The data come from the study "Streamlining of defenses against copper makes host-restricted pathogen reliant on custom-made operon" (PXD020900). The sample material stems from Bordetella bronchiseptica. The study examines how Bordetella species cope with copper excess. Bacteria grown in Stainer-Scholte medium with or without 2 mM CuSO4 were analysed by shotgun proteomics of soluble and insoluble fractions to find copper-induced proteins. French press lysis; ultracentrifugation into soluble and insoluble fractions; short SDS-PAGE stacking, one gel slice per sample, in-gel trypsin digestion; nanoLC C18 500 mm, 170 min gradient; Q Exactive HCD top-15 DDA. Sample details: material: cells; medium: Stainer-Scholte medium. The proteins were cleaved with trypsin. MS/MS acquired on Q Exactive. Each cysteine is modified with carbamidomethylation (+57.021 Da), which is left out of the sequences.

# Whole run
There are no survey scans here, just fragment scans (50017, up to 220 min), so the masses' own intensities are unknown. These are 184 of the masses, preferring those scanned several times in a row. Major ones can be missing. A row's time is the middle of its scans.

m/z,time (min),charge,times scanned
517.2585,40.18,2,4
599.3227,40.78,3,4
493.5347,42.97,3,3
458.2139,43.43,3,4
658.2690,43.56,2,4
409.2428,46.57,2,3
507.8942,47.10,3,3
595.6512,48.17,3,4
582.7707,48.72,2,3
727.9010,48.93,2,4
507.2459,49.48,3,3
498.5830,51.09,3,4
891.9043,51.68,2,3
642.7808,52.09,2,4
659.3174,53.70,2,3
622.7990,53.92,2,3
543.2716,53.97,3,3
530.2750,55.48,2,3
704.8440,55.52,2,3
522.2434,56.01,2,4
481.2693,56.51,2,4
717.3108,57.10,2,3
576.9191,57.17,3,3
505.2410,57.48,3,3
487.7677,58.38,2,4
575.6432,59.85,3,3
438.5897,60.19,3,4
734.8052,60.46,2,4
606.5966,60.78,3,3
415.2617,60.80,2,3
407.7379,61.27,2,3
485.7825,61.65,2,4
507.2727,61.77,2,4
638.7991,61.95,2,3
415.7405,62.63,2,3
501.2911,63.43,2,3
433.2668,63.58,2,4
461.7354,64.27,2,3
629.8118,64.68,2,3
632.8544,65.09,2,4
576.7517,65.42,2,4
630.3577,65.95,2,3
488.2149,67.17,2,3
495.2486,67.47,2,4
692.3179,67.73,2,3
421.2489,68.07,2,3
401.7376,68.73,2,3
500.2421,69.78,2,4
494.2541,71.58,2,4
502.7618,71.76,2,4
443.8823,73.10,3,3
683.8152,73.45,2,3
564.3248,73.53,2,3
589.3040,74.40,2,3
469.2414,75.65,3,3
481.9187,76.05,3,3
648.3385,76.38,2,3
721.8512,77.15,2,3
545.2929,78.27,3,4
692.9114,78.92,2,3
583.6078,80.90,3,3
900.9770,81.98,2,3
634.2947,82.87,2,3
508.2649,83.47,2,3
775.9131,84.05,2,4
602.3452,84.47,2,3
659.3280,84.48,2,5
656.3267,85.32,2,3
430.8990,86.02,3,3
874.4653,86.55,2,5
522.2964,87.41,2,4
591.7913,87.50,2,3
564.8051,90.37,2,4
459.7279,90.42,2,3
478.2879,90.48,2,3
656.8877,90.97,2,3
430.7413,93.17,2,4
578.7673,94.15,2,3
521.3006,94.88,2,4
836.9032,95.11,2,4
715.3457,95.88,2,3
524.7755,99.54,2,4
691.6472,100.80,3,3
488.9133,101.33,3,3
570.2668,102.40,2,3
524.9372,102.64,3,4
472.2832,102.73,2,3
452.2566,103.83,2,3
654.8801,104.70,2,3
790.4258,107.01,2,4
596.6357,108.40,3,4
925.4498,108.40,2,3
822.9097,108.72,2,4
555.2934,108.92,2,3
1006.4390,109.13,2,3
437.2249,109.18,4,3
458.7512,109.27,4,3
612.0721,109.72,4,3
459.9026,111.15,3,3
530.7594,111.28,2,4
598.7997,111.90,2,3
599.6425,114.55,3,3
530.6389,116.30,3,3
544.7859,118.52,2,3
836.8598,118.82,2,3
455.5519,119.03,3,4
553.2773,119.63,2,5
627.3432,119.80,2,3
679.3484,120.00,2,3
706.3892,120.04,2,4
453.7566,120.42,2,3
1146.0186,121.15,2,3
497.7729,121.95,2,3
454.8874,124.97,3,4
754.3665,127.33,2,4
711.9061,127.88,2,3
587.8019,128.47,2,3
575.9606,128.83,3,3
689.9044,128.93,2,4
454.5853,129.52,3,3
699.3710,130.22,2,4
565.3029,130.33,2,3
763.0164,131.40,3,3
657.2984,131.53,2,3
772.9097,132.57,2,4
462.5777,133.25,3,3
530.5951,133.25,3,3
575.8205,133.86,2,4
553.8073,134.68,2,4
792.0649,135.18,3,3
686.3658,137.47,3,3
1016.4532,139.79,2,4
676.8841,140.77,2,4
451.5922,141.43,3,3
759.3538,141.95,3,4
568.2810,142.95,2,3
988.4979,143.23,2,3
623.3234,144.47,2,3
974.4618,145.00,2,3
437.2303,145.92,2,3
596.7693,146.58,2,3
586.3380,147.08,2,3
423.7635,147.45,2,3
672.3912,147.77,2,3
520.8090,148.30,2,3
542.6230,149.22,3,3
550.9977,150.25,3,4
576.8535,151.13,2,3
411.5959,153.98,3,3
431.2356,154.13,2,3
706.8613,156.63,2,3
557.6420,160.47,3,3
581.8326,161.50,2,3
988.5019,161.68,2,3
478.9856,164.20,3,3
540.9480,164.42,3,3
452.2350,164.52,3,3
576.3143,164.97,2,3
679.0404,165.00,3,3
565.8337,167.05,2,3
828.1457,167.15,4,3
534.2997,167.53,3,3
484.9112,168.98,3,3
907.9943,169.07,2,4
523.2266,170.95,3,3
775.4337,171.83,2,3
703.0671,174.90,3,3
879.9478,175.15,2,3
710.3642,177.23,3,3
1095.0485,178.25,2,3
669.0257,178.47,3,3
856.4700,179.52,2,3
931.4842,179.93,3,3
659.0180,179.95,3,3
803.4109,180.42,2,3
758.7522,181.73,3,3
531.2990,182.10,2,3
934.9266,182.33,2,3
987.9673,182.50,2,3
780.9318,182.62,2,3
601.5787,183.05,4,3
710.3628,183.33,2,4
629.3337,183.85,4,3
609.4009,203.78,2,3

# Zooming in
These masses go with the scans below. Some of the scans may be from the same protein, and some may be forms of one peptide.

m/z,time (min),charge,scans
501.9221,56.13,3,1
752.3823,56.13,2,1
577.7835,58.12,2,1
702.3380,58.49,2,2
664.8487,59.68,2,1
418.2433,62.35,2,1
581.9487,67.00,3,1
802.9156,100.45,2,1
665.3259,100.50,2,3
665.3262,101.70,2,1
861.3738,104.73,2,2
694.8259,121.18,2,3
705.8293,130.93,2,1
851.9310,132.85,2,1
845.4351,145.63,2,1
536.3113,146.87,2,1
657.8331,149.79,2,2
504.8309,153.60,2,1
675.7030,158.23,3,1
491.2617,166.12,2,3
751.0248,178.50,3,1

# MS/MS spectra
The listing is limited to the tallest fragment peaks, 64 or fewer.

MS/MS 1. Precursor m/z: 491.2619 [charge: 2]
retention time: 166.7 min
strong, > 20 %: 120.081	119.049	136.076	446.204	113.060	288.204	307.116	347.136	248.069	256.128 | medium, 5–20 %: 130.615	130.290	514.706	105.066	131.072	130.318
Interpreted peaks: no ion series assigned
Candidates, best first: not identified

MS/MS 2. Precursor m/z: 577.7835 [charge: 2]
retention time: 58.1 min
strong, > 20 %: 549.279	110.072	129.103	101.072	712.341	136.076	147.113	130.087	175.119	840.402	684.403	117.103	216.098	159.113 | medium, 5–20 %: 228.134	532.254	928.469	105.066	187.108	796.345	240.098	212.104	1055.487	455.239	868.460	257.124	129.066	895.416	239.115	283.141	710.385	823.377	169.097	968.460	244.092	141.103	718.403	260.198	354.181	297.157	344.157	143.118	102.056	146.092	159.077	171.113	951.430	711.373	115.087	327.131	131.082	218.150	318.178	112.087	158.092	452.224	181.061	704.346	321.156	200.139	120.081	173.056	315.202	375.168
Interpreted peaks: y1 +R 175.119 | y3 +NY 452.224 | y4 +P 549.279 | y5 +Y 712.341 | y6 +Q 840.402 | y7 +Q 968.460 | y8 +S 1055.487 | b2 +VS 187.108 | y1-NH3 158.092 | y2-NH3 321.156 | y4-NH3 532.254 | y6-NH3 823.377 | y7-NH3 951.430 | b2-H2O 169.097 | b3-H2O 297.157 | a2 159.113 | internal SQQ 344.157 | internal YPN 375.168 | immonium Q 101.072 | immonium R-NH3 112.087 | immonium Y 136.076
Candidates, best first:
#1 VSQQYPNYR	0.99
From: GDSL-like protein (L490_2823, A0ABR4RCV1)

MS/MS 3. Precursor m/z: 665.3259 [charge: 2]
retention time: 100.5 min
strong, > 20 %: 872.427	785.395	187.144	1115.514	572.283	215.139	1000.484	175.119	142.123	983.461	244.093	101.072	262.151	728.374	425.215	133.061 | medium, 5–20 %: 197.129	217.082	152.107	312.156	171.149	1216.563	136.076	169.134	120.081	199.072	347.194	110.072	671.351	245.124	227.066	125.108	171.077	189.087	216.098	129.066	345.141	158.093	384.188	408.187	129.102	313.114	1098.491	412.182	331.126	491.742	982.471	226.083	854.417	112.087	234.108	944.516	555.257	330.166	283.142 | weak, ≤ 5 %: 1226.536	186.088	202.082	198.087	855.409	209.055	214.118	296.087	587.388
Interpreted peaks: y1 +R 175.119 | y2 +S 262.151 | y3 +Y 425.215 | y4 +F 572.283 | y5 +V 671.351 | y6 +G 728.374 | y7 +G 785.395 | y8 +S 872.427 | y9 +Q 1000.484 | y10 +D 1115.514 | y11 +T 1216.563 | b2 +LT 215.139 | b3 +D 330.166 | y1-NH3 158.093 | y2-NH3 245.124 | y3-NH3 408.187 | y4-NH3 555.257 | y8-H2O 854.417 | y9-H2O 982.471 | y9-NH3 983.461 | y9-H2O++ 491.742 | y10-NH3 1098.491 | b2-H2O 197.129 | b3-H2O 312.156 | a2 187.144 | internal TD-CO 189.087 | internal QS-H2O 198.087 | internal TD-H2O 199.072 | internal SGG 202.082 | internal GGV 214.118 | internal QS 216.098 | internal TD 217.082 | internal DQ 244.093 | internal DQS-H2O 313.114 | internal DQS 331.126 | internal TDQ 345.141 | immonium Q 101.072 | immonium R-NH3 112.087 | immonium F 120.081 | immonium Y 136.076
Candidates, best first:
#1 LTDQSGGVFYSR	0.99
From: Flagellar hook protein FlgE (L490_2363, A0ABR4RE40)

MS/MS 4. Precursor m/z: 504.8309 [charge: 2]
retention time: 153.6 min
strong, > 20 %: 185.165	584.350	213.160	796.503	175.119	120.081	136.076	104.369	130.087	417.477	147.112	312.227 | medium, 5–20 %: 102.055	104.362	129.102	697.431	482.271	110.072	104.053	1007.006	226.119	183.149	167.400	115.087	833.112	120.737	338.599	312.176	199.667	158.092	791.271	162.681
Interpreted peaks: y1 +R 175.119 | y5 584.350 | y6 +L 697.431 | y7 +V 796.503 | b2 +LV 213.160 | b3 +V 312.227 | y1-NH3 158.092 | a2 185.165 | internal PQ 226.119
Candidates, best first:
#1 LVVLPQALR	0.99
From: ABC transporter, permease protein (L490_4270, A0ABR4RI70)

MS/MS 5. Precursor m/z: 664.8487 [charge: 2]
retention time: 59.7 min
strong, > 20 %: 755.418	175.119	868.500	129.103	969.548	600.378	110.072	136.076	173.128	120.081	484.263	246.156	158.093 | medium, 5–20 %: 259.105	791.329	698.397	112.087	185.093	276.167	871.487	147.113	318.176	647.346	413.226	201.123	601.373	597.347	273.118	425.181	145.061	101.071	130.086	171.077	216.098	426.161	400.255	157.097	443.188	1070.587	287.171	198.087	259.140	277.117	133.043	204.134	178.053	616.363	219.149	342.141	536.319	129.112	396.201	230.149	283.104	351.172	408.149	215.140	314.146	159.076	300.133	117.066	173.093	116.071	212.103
Interpreted peaks: y1 +R 175.119 | y2 +T 276.167 | y3 +H 413.226 | y4 +A 484.263 | y5 +I 597.347 | y6 +T 698.397 | y7 +G 755.418 | y8 +L 868.500 | y9 +T 969.548 | y10 +T 1070.587 | b2 +SG 145.061 | b3 +N 259.105 | y1-NH3 158.093 | y2-NH3 259.140 | y3-NH3 396.201 | b4-H2O 342.141 | b5-H2O 443.188 | a2 117.066 | internal GT 159.076 | internal NT-H2O 198.087 | internal TL 215.140 | internal NT 216.098 | internal GNT 273.118 | immonium H 110.072 | immonium R-NH3 112.087
Candidates, best first:
#1 SGNTTLGTIAHTR	0.99
From: Oligopeptide ABC transporter, oligopeptide-binding protein (L490_5081, A0ABR4RFT0)

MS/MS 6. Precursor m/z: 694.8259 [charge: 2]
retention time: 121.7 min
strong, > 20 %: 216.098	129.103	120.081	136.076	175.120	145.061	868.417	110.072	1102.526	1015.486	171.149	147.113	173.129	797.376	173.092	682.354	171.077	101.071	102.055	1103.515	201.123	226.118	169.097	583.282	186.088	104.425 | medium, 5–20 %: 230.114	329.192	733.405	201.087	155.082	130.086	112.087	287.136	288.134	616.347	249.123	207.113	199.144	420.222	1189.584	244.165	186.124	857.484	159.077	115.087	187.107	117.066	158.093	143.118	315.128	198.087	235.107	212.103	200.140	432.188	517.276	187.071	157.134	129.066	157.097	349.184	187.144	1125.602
Interpreted peaks: y1 +R 175.120 | y3 +SS 349.184 | y4 +A 420.222 | y5 +Y 583.282 | y6 +V 682.354 | y7 +D 797.376 | y8 +A 868.417 | y9 +F 1015.486 | y10 +S 1102.526 | b2 +SG 145.061 | b3 +A 216.098 | b4 +A 287.136 | y1-NH3 158.093 | b3-H2O 198.087 | a2 117.066 | internal GA-CO 101.071 | internal GA 129.066 | internal AS 159.077 | internal AD 187.071 | internal SF-CO 207.113 | internal AAS-H2O 212.103 | internal AAS 230.114 | internal SF 235.107 | immonium R-NH3 112.087 | immonium F 120.081 | immonium Y 136.076
Candidates, best first:
#1 SGAASFADVYASSR	0.99
From: Flagellar hook protein FlgE (L490_2363, A0ABR4RE40)

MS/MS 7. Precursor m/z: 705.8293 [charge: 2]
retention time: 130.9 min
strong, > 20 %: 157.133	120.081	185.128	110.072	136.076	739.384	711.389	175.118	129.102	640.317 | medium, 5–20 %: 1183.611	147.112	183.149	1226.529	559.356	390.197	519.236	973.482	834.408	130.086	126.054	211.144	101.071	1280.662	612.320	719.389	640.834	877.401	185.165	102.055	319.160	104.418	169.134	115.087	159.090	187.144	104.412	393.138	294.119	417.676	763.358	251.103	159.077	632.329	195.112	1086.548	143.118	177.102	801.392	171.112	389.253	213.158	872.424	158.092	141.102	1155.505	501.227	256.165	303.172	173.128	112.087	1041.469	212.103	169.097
Interpreted peaks: y1 +K 147.112 | y3 +GD 319.160 | y4 +A 390.197 | y5 +E 519.236 | y6 +I 632.329 | y7 +M 763.358 | y8 +N 877.401 | y10 +DY 1155.505 | y11 +A 1226.529 | b2 +AI 185.128 | b3 +A 256.165 | y1-H2O 129.102 | y1-NH3 130.086 | y5-H2O 501.227 | a2 157.133 | internal DYN 393.138 | immonium E 102.055 | immonium Y 136.076
Candidates, best first:
#1 AIADYNMIEAGDK	0.99
From: tRNA-cytidine(32) 2-sulfurtransferase (ttcA, Q7WEL6)
Likely also present: NRSPNAVPPPLTATYYAQR, charge 3, m/z 706.03; its peaks: y1 175.118 | b6 640.317 | b7 739.384 | y7 872.424 | y9 1086.548 | y10 1183.611 | y11 1280.662

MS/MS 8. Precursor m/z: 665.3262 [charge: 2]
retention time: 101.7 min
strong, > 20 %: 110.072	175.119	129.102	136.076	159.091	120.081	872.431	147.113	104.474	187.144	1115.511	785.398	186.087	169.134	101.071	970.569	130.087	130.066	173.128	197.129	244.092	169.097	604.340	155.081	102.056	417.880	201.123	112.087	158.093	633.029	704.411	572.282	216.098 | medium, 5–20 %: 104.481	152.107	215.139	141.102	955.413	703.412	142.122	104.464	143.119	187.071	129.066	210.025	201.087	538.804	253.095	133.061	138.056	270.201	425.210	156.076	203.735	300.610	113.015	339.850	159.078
The same precursor as scan 3. Recurring here: scan 3's b2, y1, y3, y4, y7, y8 and y10.
Interpreted peaks: y1 +R 175.119 | y3 +YS 425.210 | y4 +F 572.282 | y7 +GGV 785.398 | y8 +S 872.431 | y10 +DQ 1115.511 | b2 +LT 215.139 | y1-NH3 158.093 | b2-H2O 197.129 | a2 187.144 | immonium Q 101.071 | immonium R-NH3 112.087 | immonium F 120.081 | immonium Y 136.076
Candidates, best first:
#1 LTDQSGGVFYSR	0.99
From: Flagellar hook protein FlgE (L490_2363, A0ABR4RE40)

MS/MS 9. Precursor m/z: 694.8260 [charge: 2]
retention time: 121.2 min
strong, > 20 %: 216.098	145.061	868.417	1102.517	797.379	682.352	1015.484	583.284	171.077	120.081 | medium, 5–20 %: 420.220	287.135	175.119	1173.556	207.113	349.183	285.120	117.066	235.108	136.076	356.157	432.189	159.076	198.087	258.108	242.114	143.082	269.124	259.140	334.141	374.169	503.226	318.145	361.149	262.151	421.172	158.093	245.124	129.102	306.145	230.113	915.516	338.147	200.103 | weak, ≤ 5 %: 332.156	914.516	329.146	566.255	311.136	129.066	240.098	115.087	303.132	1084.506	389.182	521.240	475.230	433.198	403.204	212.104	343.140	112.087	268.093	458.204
The same precursor as scan 6. Shared peaks include that scan's y3, y4, y5, y6, y7, y8, y9 and y10.
Interpreted peaks: y1 +R 175.119 | y2 +S 262.151 | y3 +S 349.183 | y4 +A 420.220 | y5 +Y 583.284 | y6 +V 682.352 | y7 +D 797.379 | y8 +A 868.417 | y9 +F 1015.484 | y10 +S 1102.517 | y11 +A 1173.556 | b2 +SG 145.061 | b3 +A 216.098 | b4 +A 287.135 | b5 +S 374.169 | b6 +F 521.240 | y1-NH3 158.093 | y2-NH3 245.124 | y3-NH3 332.156 | y5-NH3 566.255 | y10-H2O 1084.506 | b3-H2O 198.087 | b4-H2O 269.124 | b5-H2O 356.157 | b6-H2O 503.226 | a2 117.066 | a4 259.140 | internal AA-CO 115.087 | internal GA 129.066 | internal AA 143.082 | internal AS 159.076 | internal GAA 200.103 | internal SF-CO 207.113 | internal AAS-H2O 212.104 | internal AAS 230.113 | internal SF 235.108 | internal ASF 306.145 | internal FAD 334.141 | internal SFAD 421.172 | immonium R-NH3 112.087 | immonium F 120.081 | immonium Y 136.076
Candidates, best first:
#1 SGAASFADVYASSR	0.99
From: Flagellar hook protein FlgE (L490_2363, A0ABR4RE40)

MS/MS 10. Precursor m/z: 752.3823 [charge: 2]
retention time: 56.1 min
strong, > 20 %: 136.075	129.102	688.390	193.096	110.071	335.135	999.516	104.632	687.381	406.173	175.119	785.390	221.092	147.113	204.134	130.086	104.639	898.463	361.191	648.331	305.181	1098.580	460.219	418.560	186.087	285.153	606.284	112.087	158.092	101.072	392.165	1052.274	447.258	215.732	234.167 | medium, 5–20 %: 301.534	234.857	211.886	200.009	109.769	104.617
Interpreted peaks: y1 +K 147.113 | y2 +G 204.134 | y3 +T 305.181 | y5 +AA 447.258 | y7 +NS 648.331 | y8 +H 785.390 | y9 +I 898.463 | y10 +T 999.516 | y11 +V 1098.580 | b2 +GY 221.092 | b3 +N 335.135 | b4 +A 406.173 | b6 +VT 606.284 | y1-H2O 129.102 | y1-NH3 130.086 | a2 193.096 | internal NA-CO 158.092 | internal NA 186.087 | immonium H 110.071 | immonium Y 136.075
Candidates, best first:
#1 GYNAVTIHNSAATGK	0.99
From: Oligopeptide ABC transporter, oligopeptide-binding protein (L490_5081, A0ABR4RFT0)

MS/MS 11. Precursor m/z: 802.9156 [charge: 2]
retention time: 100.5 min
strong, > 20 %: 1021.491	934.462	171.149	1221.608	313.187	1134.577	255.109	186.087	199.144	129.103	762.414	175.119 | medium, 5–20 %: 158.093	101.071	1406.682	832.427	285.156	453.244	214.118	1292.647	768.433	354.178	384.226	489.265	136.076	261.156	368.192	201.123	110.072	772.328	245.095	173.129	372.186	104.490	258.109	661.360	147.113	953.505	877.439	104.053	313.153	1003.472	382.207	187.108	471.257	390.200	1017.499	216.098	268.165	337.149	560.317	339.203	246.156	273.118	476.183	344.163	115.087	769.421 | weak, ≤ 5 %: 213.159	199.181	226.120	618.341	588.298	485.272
Interpreted peaks: y1 +R 175.119 | y2 +A 246.156 | y6 560.317 | y7 +T 661.360 | y8 +T 762.414 | y9 +D 877.439 | y10 +G 934.462 | y11 +S 1021.491 | y12 +I 1134.577 | y13 +S 1221.608 | y14 +A 1292.647 | y15 +N 1406.682 | b2 +VV 199.144 | b3 +N 313.187 | b4 +A 384.226 | b5 +S 471.257 | y1-NH3 158.093 | b5-H2O 453.244 | a2 171.149 | internal SI-CO 173.129 | internal NA 186.087 | internal SI 201.123 | internal VN 214.118 | internal NAS-H2O 255.109 | internal NAS 273.118 | internal VNA 285.156 | internal VNAS 372.186
Candidates, best first:
#1 VVNASISGDTTSGGLAR	0.99
From: GDSL-like protein (L490_2823, A0ABR4RCV1)
Likely also present: MSQELGQPM(+15.99)VVENK, charge 2, m/z 803.38; its peaks: y1 147.113 | y2 261.156 | y3 390.200 | b4 476.183 | y4 489.265 | y7 832.427 | y9 1017.499

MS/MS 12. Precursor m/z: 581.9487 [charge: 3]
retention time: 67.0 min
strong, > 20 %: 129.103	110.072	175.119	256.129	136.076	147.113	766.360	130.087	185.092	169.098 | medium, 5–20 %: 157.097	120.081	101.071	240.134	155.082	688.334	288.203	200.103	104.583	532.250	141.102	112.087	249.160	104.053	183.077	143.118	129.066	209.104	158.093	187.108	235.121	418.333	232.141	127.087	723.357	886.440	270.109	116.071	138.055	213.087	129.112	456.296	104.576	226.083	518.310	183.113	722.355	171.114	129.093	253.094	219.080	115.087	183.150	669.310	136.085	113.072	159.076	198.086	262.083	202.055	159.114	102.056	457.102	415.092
Interpreted peaks: no ion series assigned
Candidates, best first: none found

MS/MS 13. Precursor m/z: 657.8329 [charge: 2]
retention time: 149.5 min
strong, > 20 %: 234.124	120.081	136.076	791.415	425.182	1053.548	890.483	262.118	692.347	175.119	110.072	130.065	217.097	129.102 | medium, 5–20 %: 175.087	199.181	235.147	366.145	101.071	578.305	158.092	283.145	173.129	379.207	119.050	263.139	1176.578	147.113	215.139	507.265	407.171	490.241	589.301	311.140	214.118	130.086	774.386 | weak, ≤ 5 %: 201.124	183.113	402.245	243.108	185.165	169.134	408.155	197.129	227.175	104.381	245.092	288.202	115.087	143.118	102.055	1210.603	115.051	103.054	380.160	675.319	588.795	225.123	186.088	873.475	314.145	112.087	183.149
Interpreted peaks: y1 +R 175.119 | y3 +GF 379.207 | y4 +Q 507.265 | y5 +A 578.305 | y6 +N 692.347 | y7 +V 791.415 | y8 +V 890.483 | y9 +Y 1053.548 | b2 +NF 262.118 | b3 +Y 425.182 | y1-NH3 158.092 | y4-NH3 490.241 | y6-NH3 675.319 | y7-NH3 774.386 | b2-NH3 245.092 | b3-H2O 407.171 | b3-NH3 408.155 | a2 234.124 | internal NA 186.088 | internal VN 214.118 | internal YV 263.139 | internal FY-CO 283.145 | internal FY 311.140 | internal NAQ 314.145 | immonium Q 101.071 | immonium R-NH3 112.087 | immonium F 120.081 | immonium Y 136.076
Candidates, best first:
#1 NFYVVNAQGFR	0.99
From: Flagellar hook protein FlgE (L490_2363, A0ABR4RE40)

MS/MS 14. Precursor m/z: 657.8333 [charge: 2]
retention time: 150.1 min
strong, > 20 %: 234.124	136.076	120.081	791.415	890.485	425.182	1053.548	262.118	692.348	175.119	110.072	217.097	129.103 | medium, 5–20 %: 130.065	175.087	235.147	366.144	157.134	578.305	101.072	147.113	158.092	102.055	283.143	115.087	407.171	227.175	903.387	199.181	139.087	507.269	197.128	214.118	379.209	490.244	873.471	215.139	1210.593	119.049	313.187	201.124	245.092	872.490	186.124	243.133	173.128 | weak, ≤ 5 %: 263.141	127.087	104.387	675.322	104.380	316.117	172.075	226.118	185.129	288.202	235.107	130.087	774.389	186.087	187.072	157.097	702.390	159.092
The same precursor as scan 13. The peaks in common include that scan's y1, y3, y4, y5, y6, y7, y8 and y9.
Interpreted peaks: y1 +R 175.119 | y3 +GF 379.209 | y4 +Q 507.269 | y5 +A 578.305 | y6 +N 692.348 | y7 +V 791.415 | y8 +V 890.485 | y9 +Y 1053.548 | b2 +NF 262.118 | b3 +Y 425.182 | y1-NH3 158.092 | y4-NH3 490.244 | y6-NH3 675.322 | y7-NH3 774.389 | b2-NH3 245.092 | b3-H2O 407.171 | a2 234.124 | internal NA 186.087 | internal VN-CO 186.124 | internal VN 214.118 | internal YV-CO 235.147 | internal YV 263.141 | internal VVN 313.187 | immonium Q 101.072 | immonium F 120.081 | immonium Y 136.076
Candidates, best first:
#1 NFYVVNAQGFR	0.99
From: Flagellar hook protein FlgE (L490_2363, A0ABR4RE40)

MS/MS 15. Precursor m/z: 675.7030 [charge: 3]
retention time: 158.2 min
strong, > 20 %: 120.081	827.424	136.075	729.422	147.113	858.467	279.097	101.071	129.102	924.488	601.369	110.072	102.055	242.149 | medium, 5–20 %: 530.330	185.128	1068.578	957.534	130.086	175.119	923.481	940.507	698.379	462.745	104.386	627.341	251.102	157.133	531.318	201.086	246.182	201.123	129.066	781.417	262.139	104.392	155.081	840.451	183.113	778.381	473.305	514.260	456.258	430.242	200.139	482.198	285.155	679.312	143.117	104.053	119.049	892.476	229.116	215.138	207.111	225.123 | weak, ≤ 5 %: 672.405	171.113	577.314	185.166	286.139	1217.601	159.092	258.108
Interpreted peaks: y1 +K 147.113 | y2 +V 246.182 | y5 +GGL 473.305 | y6 +G 530.330 | y7 +A 601.369 | y8 +A 672.405 | y9 +G 729.422 | y10 +E 858.467 | y11 +V 957.534 | b2 +KA 200.139 | b5 +QDA 514.260 | b6 +L 627.341 | b7 +A 698.379 | b8 +E 827.424 | b9 +I 940.507 | b10 +Q 1068.578 | y1-H2O 129.102 | y1-NH3 130.086 | y10-H2O 840.451 | b2-NH3 183.113 | b9-NH3 923.481 | internal EGA 258.108 | internal GGGL 285.155 | internal VEG 286.139 | immonium Q 101.071 | immonium E 102.055
Candidates, best first:
#1 KAQDALAEIQVEGAAGGGLVK	0.99
From: Nucleoid-associated protein BB1439 (BB1439, Q7WMF2)

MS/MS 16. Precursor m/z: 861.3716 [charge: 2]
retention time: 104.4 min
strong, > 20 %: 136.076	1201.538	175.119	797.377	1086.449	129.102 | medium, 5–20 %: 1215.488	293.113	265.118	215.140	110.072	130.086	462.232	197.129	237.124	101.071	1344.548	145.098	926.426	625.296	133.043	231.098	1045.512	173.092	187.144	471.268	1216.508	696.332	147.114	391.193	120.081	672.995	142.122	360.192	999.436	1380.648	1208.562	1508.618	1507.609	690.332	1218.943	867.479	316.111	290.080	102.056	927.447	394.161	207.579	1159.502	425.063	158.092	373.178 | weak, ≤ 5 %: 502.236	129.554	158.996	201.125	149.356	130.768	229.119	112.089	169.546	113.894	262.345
Interpreted peaks: y1 +R 175.119 | y3 +TD 391.193 | y4 +A 462.232 | y5 +Y 625.296 | y6 +A 696.332 | y7 +T 797.377 | y8 +E 926.426 | y9 +C 1086.449 | y10 +E 1215.488 | y11 +E 1344.548 | y12 +Y 1507.609 | b2 +IT 215.140 | y1-NH3 158.092 | y3-H2O 373.178 | b2-H2O 197.129 | b3-H2O 360.192 | a2 187.144 | internal TA-CO 145.098 | internal TA 173.092 | internal ET 231.098 | internal TY-CO 237.124 | internal TY 265.118 | internal EC 290.080 | internal YE 293.113 | internal TYE 394.161 | immonium E 102.056 | immonium R-NH3 112.089 | immonium C(cam) 133.043 | immonium Y 136.076 | y12 isotope 1508.618
Candidates, best first:
#1 ITYEECETAYATDR	0.99
From: Oligopeptide ABC transporter, oligopeptide-binding protein (L490_5081, A0ABR4RFT0)

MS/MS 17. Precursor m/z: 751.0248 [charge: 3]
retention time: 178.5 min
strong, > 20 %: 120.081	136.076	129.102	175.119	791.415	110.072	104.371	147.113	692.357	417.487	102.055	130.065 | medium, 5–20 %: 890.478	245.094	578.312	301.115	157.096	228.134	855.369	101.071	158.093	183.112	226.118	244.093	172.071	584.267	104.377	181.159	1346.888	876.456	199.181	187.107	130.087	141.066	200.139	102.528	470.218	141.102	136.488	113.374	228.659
Against scan 14, the neutral mass is about 936.40 Da heavier. Shared peaks include that scan's y1, y5, y6, y7 and y8.
Interpreted peaks: y1 +R 175.119 | y5 578.312 | y6 +N 692.357 | y7 +V 791.415 | y8 +V 890.478 | b2 +NG 172.071 | b3 +E 301.115 | y1-NH3 158.093 | immonium Q 101.071 | immonium E 102.055 | immonium F 120.081 | immonium Y 136.076
Candidates, best first:
#1 NGEFM(+15.99)VDKNFYVVNAQGFR	0.90
From: Flagellar hook protein FlgE (L490_2363, A0ABR4RE40)

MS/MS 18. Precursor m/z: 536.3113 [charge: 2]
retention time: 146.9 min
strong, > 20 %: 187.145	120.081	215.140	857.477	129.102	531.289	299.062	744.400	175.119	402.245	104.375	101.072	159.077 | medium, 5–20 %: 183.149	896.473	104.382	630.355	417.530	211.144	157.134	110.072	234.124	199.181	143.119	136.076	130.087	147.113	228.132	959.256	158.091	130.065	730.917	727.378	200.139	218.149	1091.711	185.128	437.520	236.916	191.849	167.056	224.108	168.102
Interpreted peaks: y1 +R 175.119 | y4 +GLG 402.245 | y5 +E 531.289 | y6 +V 630.355 | y7 +N 744.400 | y8 +L 857.477 | b2 +TL 215.140 | y1-NH3 158.091 | y7-NH3 727.378 | a2 187.145 | internal GLG 228.132
Candidates, best first:
#1 TLLNVEGLGR	0.99
From: 2-polyprenylphenol 6-hydroxylase (ubiB, A0ABR4RIL9)

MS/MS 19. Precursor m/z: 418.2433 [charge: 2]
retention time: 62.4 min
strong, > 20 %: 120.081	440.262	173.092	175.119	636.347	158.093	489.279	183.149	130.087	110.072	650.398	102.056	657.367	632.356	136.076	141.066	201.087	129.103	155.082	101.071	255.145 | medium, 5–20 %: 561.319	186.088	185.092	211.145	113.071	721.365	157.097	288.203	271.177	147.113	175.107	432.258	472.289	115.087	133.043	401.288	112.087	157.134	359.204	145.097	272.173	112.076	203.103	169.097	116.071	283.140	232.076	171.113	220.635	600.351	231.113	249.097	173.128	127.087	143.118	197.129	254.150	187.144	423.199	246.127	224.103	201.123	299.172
Interpreted peaks: y1 +R 175.119 | y2 +P 272.173 | y4 +PA 440.262 | y4++ 220.635 | y6 +PI 650.398 | b2 +NA 186.088 | b3 +P 283.140 | a2 158.093 | a3 255.145 | immonium R-NH3 112.087
Candidates, best first:
#1 NAPIPAPR	0.99
From: ABC transporter, permease protein (L490_4270, A0ABR4RI70)

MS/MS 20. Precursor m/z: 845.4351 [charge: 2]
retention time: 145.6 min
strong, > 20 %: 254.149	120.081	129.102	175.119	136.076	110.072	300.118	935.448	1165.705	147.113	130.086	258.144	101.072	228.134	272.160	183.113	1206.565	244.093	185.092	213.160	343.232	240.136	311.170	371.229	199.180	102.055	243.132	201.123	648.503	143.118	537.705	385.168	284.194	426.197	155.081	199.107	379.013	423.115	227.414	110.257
Interpreted peaks: no ion series assigned
Candidates, best first: no confident match

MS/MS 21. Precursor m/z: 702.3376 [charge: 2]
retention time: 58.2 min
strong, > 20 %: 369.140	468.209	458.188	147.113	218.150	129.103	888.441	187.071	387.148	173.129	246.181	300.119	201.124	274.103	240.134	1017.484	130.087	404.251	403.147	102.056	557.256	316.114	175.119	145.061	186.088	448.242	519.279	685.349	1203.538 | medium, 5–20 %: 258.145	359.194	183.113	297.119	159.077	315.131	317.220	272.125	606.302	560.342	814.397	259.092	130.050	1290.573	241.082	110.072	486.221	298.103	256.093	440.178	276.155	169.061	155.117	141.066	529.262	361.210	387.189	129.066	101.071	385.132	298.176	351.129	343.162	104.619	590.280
Interpreted peaks: no ion series assigned
Candidates, best first: not identified

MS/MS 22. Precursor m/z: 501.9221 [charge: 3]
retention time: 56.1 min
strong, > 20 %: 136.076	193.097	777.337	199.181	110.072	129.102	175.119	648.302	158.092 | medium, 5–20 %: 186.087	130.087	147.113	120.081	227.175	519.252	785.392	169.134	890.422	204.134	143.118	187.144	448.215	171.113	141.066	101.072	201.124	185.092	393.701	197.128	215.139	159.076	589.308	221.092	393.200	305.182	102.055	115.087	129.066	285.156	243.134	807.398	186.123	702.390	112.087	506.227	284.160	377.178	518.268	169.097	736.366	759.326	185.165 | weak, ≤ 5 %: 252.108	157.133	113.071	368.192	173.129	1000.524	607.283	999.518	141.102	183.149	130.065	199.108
The same neutral mass as scan 10, at another charge and at about the same time. Shared peaks include that scan's b2, y1, y2, y3, y8 and y10.
Interpreted peaks: y1 +K 147.113 | y2 +G 204.134 | y3 +T 305.182 | y8 785.392 | y8++ 393.200 | y10 +TI 999.518 | b2 +GY 221.092 | y1-H2O 129.102 | y1-NH3 130.087 | y2-H2O 186.123 | a2 193.097 | internal NAV 285.156 | immonium H 110.072 | immonium Y 136.076 | y10 isotope 1000.524
Candidates, best first:
#1 GYNAVTIHNSAATGK	0.90
From: Oligopeptide ABC transporter, oligopeptide-binding protein (L490_5081, A0ABR4RFT0)

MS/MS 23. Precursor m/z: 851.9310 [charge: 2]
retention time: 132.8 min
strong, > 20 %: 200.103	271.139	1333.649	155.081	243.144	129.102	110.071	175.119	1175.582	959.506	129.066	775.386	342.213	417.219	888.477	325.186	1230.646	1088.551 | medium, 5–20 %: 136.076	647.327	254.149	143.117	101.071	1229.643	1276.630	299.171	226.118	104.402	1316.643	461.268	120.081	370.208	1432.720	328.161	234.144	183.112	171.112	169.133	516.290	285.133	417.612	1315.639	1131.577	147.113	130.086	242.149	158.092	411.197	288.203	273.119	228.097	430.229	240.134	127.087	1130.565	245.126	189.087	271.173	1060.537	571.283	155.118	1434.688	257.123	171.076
Interpreted peaks: y1 +R 175.119 | y3 +NQ 417.219 | y4 +V 516.290 | y5 +M 647.327 | y6 +Q 775.386 | y7 +I 888.477 | y8 +A 959.506 | y9 +E 1088.551 | y10 +S 1175.582 | y11 +T 1276.630 | y12 +G 1333.649 | y13 +V 1432.720 | b2 +AG 129.066 | b3 +A 200.103 | b4 +A 271.139 | b5 +V 370.208 | y1-NH3 158.092 | y12-H2O 1315.639 | a2 101.071 | a4 243.144 | a5 342.213 | internal AV-CO 143.117 | internal TS-H2O 171.076 | internal AV 171.112 | internal TS 189.087 | internal IQ 242.149 | internal GAAV 299.171 | y12-H2O isotope 1316.643
Candidates, best first:
#1 AGAAVGTSEAIQMVNQR	0.99
From: Rhodanese-like protein (L490_0027, A0ABR4RJQ3)

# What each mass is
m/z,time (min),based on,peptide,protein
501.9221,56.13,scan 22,GYNAVTIHNSAATGK,"Oligopeptide ABC transporter, oligopeptide-binding protein (A0ABR4RFT0)"
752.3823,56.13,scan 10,GYNAVTIHNSAATGK,"Oligopeptide ABC transporter, oligopeptide-binding protein (A0ABR4RFT0)"
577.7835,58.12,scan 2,VSQQYPNYR,GDSL-like protein (A0ABR4RCV1)
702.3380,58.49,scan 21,unlabelled,-
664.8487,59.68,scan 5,SGNTTLGTIAHTR,"Oligopeptide ABC transporter, oligopeptide-binding protein (A0ABR4RFT0)"
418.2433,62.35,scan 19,NAPIPAPR,"ABC transporter, permease protein (A0ABR4RI70)"
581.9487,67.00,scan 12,unlabelled,-
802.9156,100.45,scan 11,VVNASISGDTTSGGLAR,GDSL-like protein (A0ABR4RCV1)
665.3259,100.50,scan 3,LTDQSGGVFYSR,Flagellar hook protein FlgE (A0ABR4RE40)
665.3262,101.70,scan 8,LTDQSGGVFYSR,Flagellar hook protein FlgE (A0ABR4RE40)
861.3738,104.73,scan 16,ITYEECETAYATDR,"Oligopeptide ABC transporter, oligopeptide-binding protein (A0ABR4RFT0)"
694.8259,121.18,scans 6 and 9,SGAASFADVYASSR,Flagellar hook protein FlgE (A0ABR4RE40)
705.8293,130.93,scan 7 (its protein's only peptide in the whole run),AIADYNMIEAGDK,ttcA (rests on one peptide)
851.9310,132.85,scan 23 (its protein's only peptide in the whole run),AGAAVGTSEAIQMVNQR,Rhodanese-like protein (A0ABR4RJQ3) (rests on one peptide)
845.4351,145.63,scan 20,unlabelled,-
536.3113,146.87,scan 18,TLLNVEGLGR,ubiB
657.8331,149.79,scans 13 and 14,NFYVVNAQGFR,Flagellar hook protein FlgE (A0ABR4RE40)
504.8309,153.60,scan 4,LVVLPQALR,"ABC transporter, permease protein (A0ABR4RI70)"
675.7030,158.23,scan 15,KAQDALAEIQVEGAAGGGLVK,BB1439
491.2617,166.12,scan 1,unlabelled,-
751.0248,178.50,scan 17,NGEFM(+15.99)VDKNFYVVNAQGFR,Flagellar hook protein FlgE (A0ABR4RE40)

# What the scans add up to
- Scans 2 and 11: 2 peptides of GDSL-like protein (L490_2823, A0ABR4RCV1). These scans cover residues 66-91 of its 222 residues.
- Scans 3, 6, 8, 9, 13, 14 and 17: 4 peptides of Flagellar hook protein FlgE (L490_2363, A0ABR4RE40). These scans cover residues 34-47 and 86-116 of its 473 residues.
- Scans 4 and 19: 2 peptides of ABC transporter, permease protein (L490_4270, A0ABR4RI70). These scans cover residues 7-14 and 312-320 of its 396 residues.
- Scans 5, 10, 16 and 22: 3 peptides of Oligopeptide ABC transporter, oligopeptide-binding protein (L490_5081, A0ABR4RFT0). These scans cover residues 74-87, 281-295 and 314-326 of its 443 residues.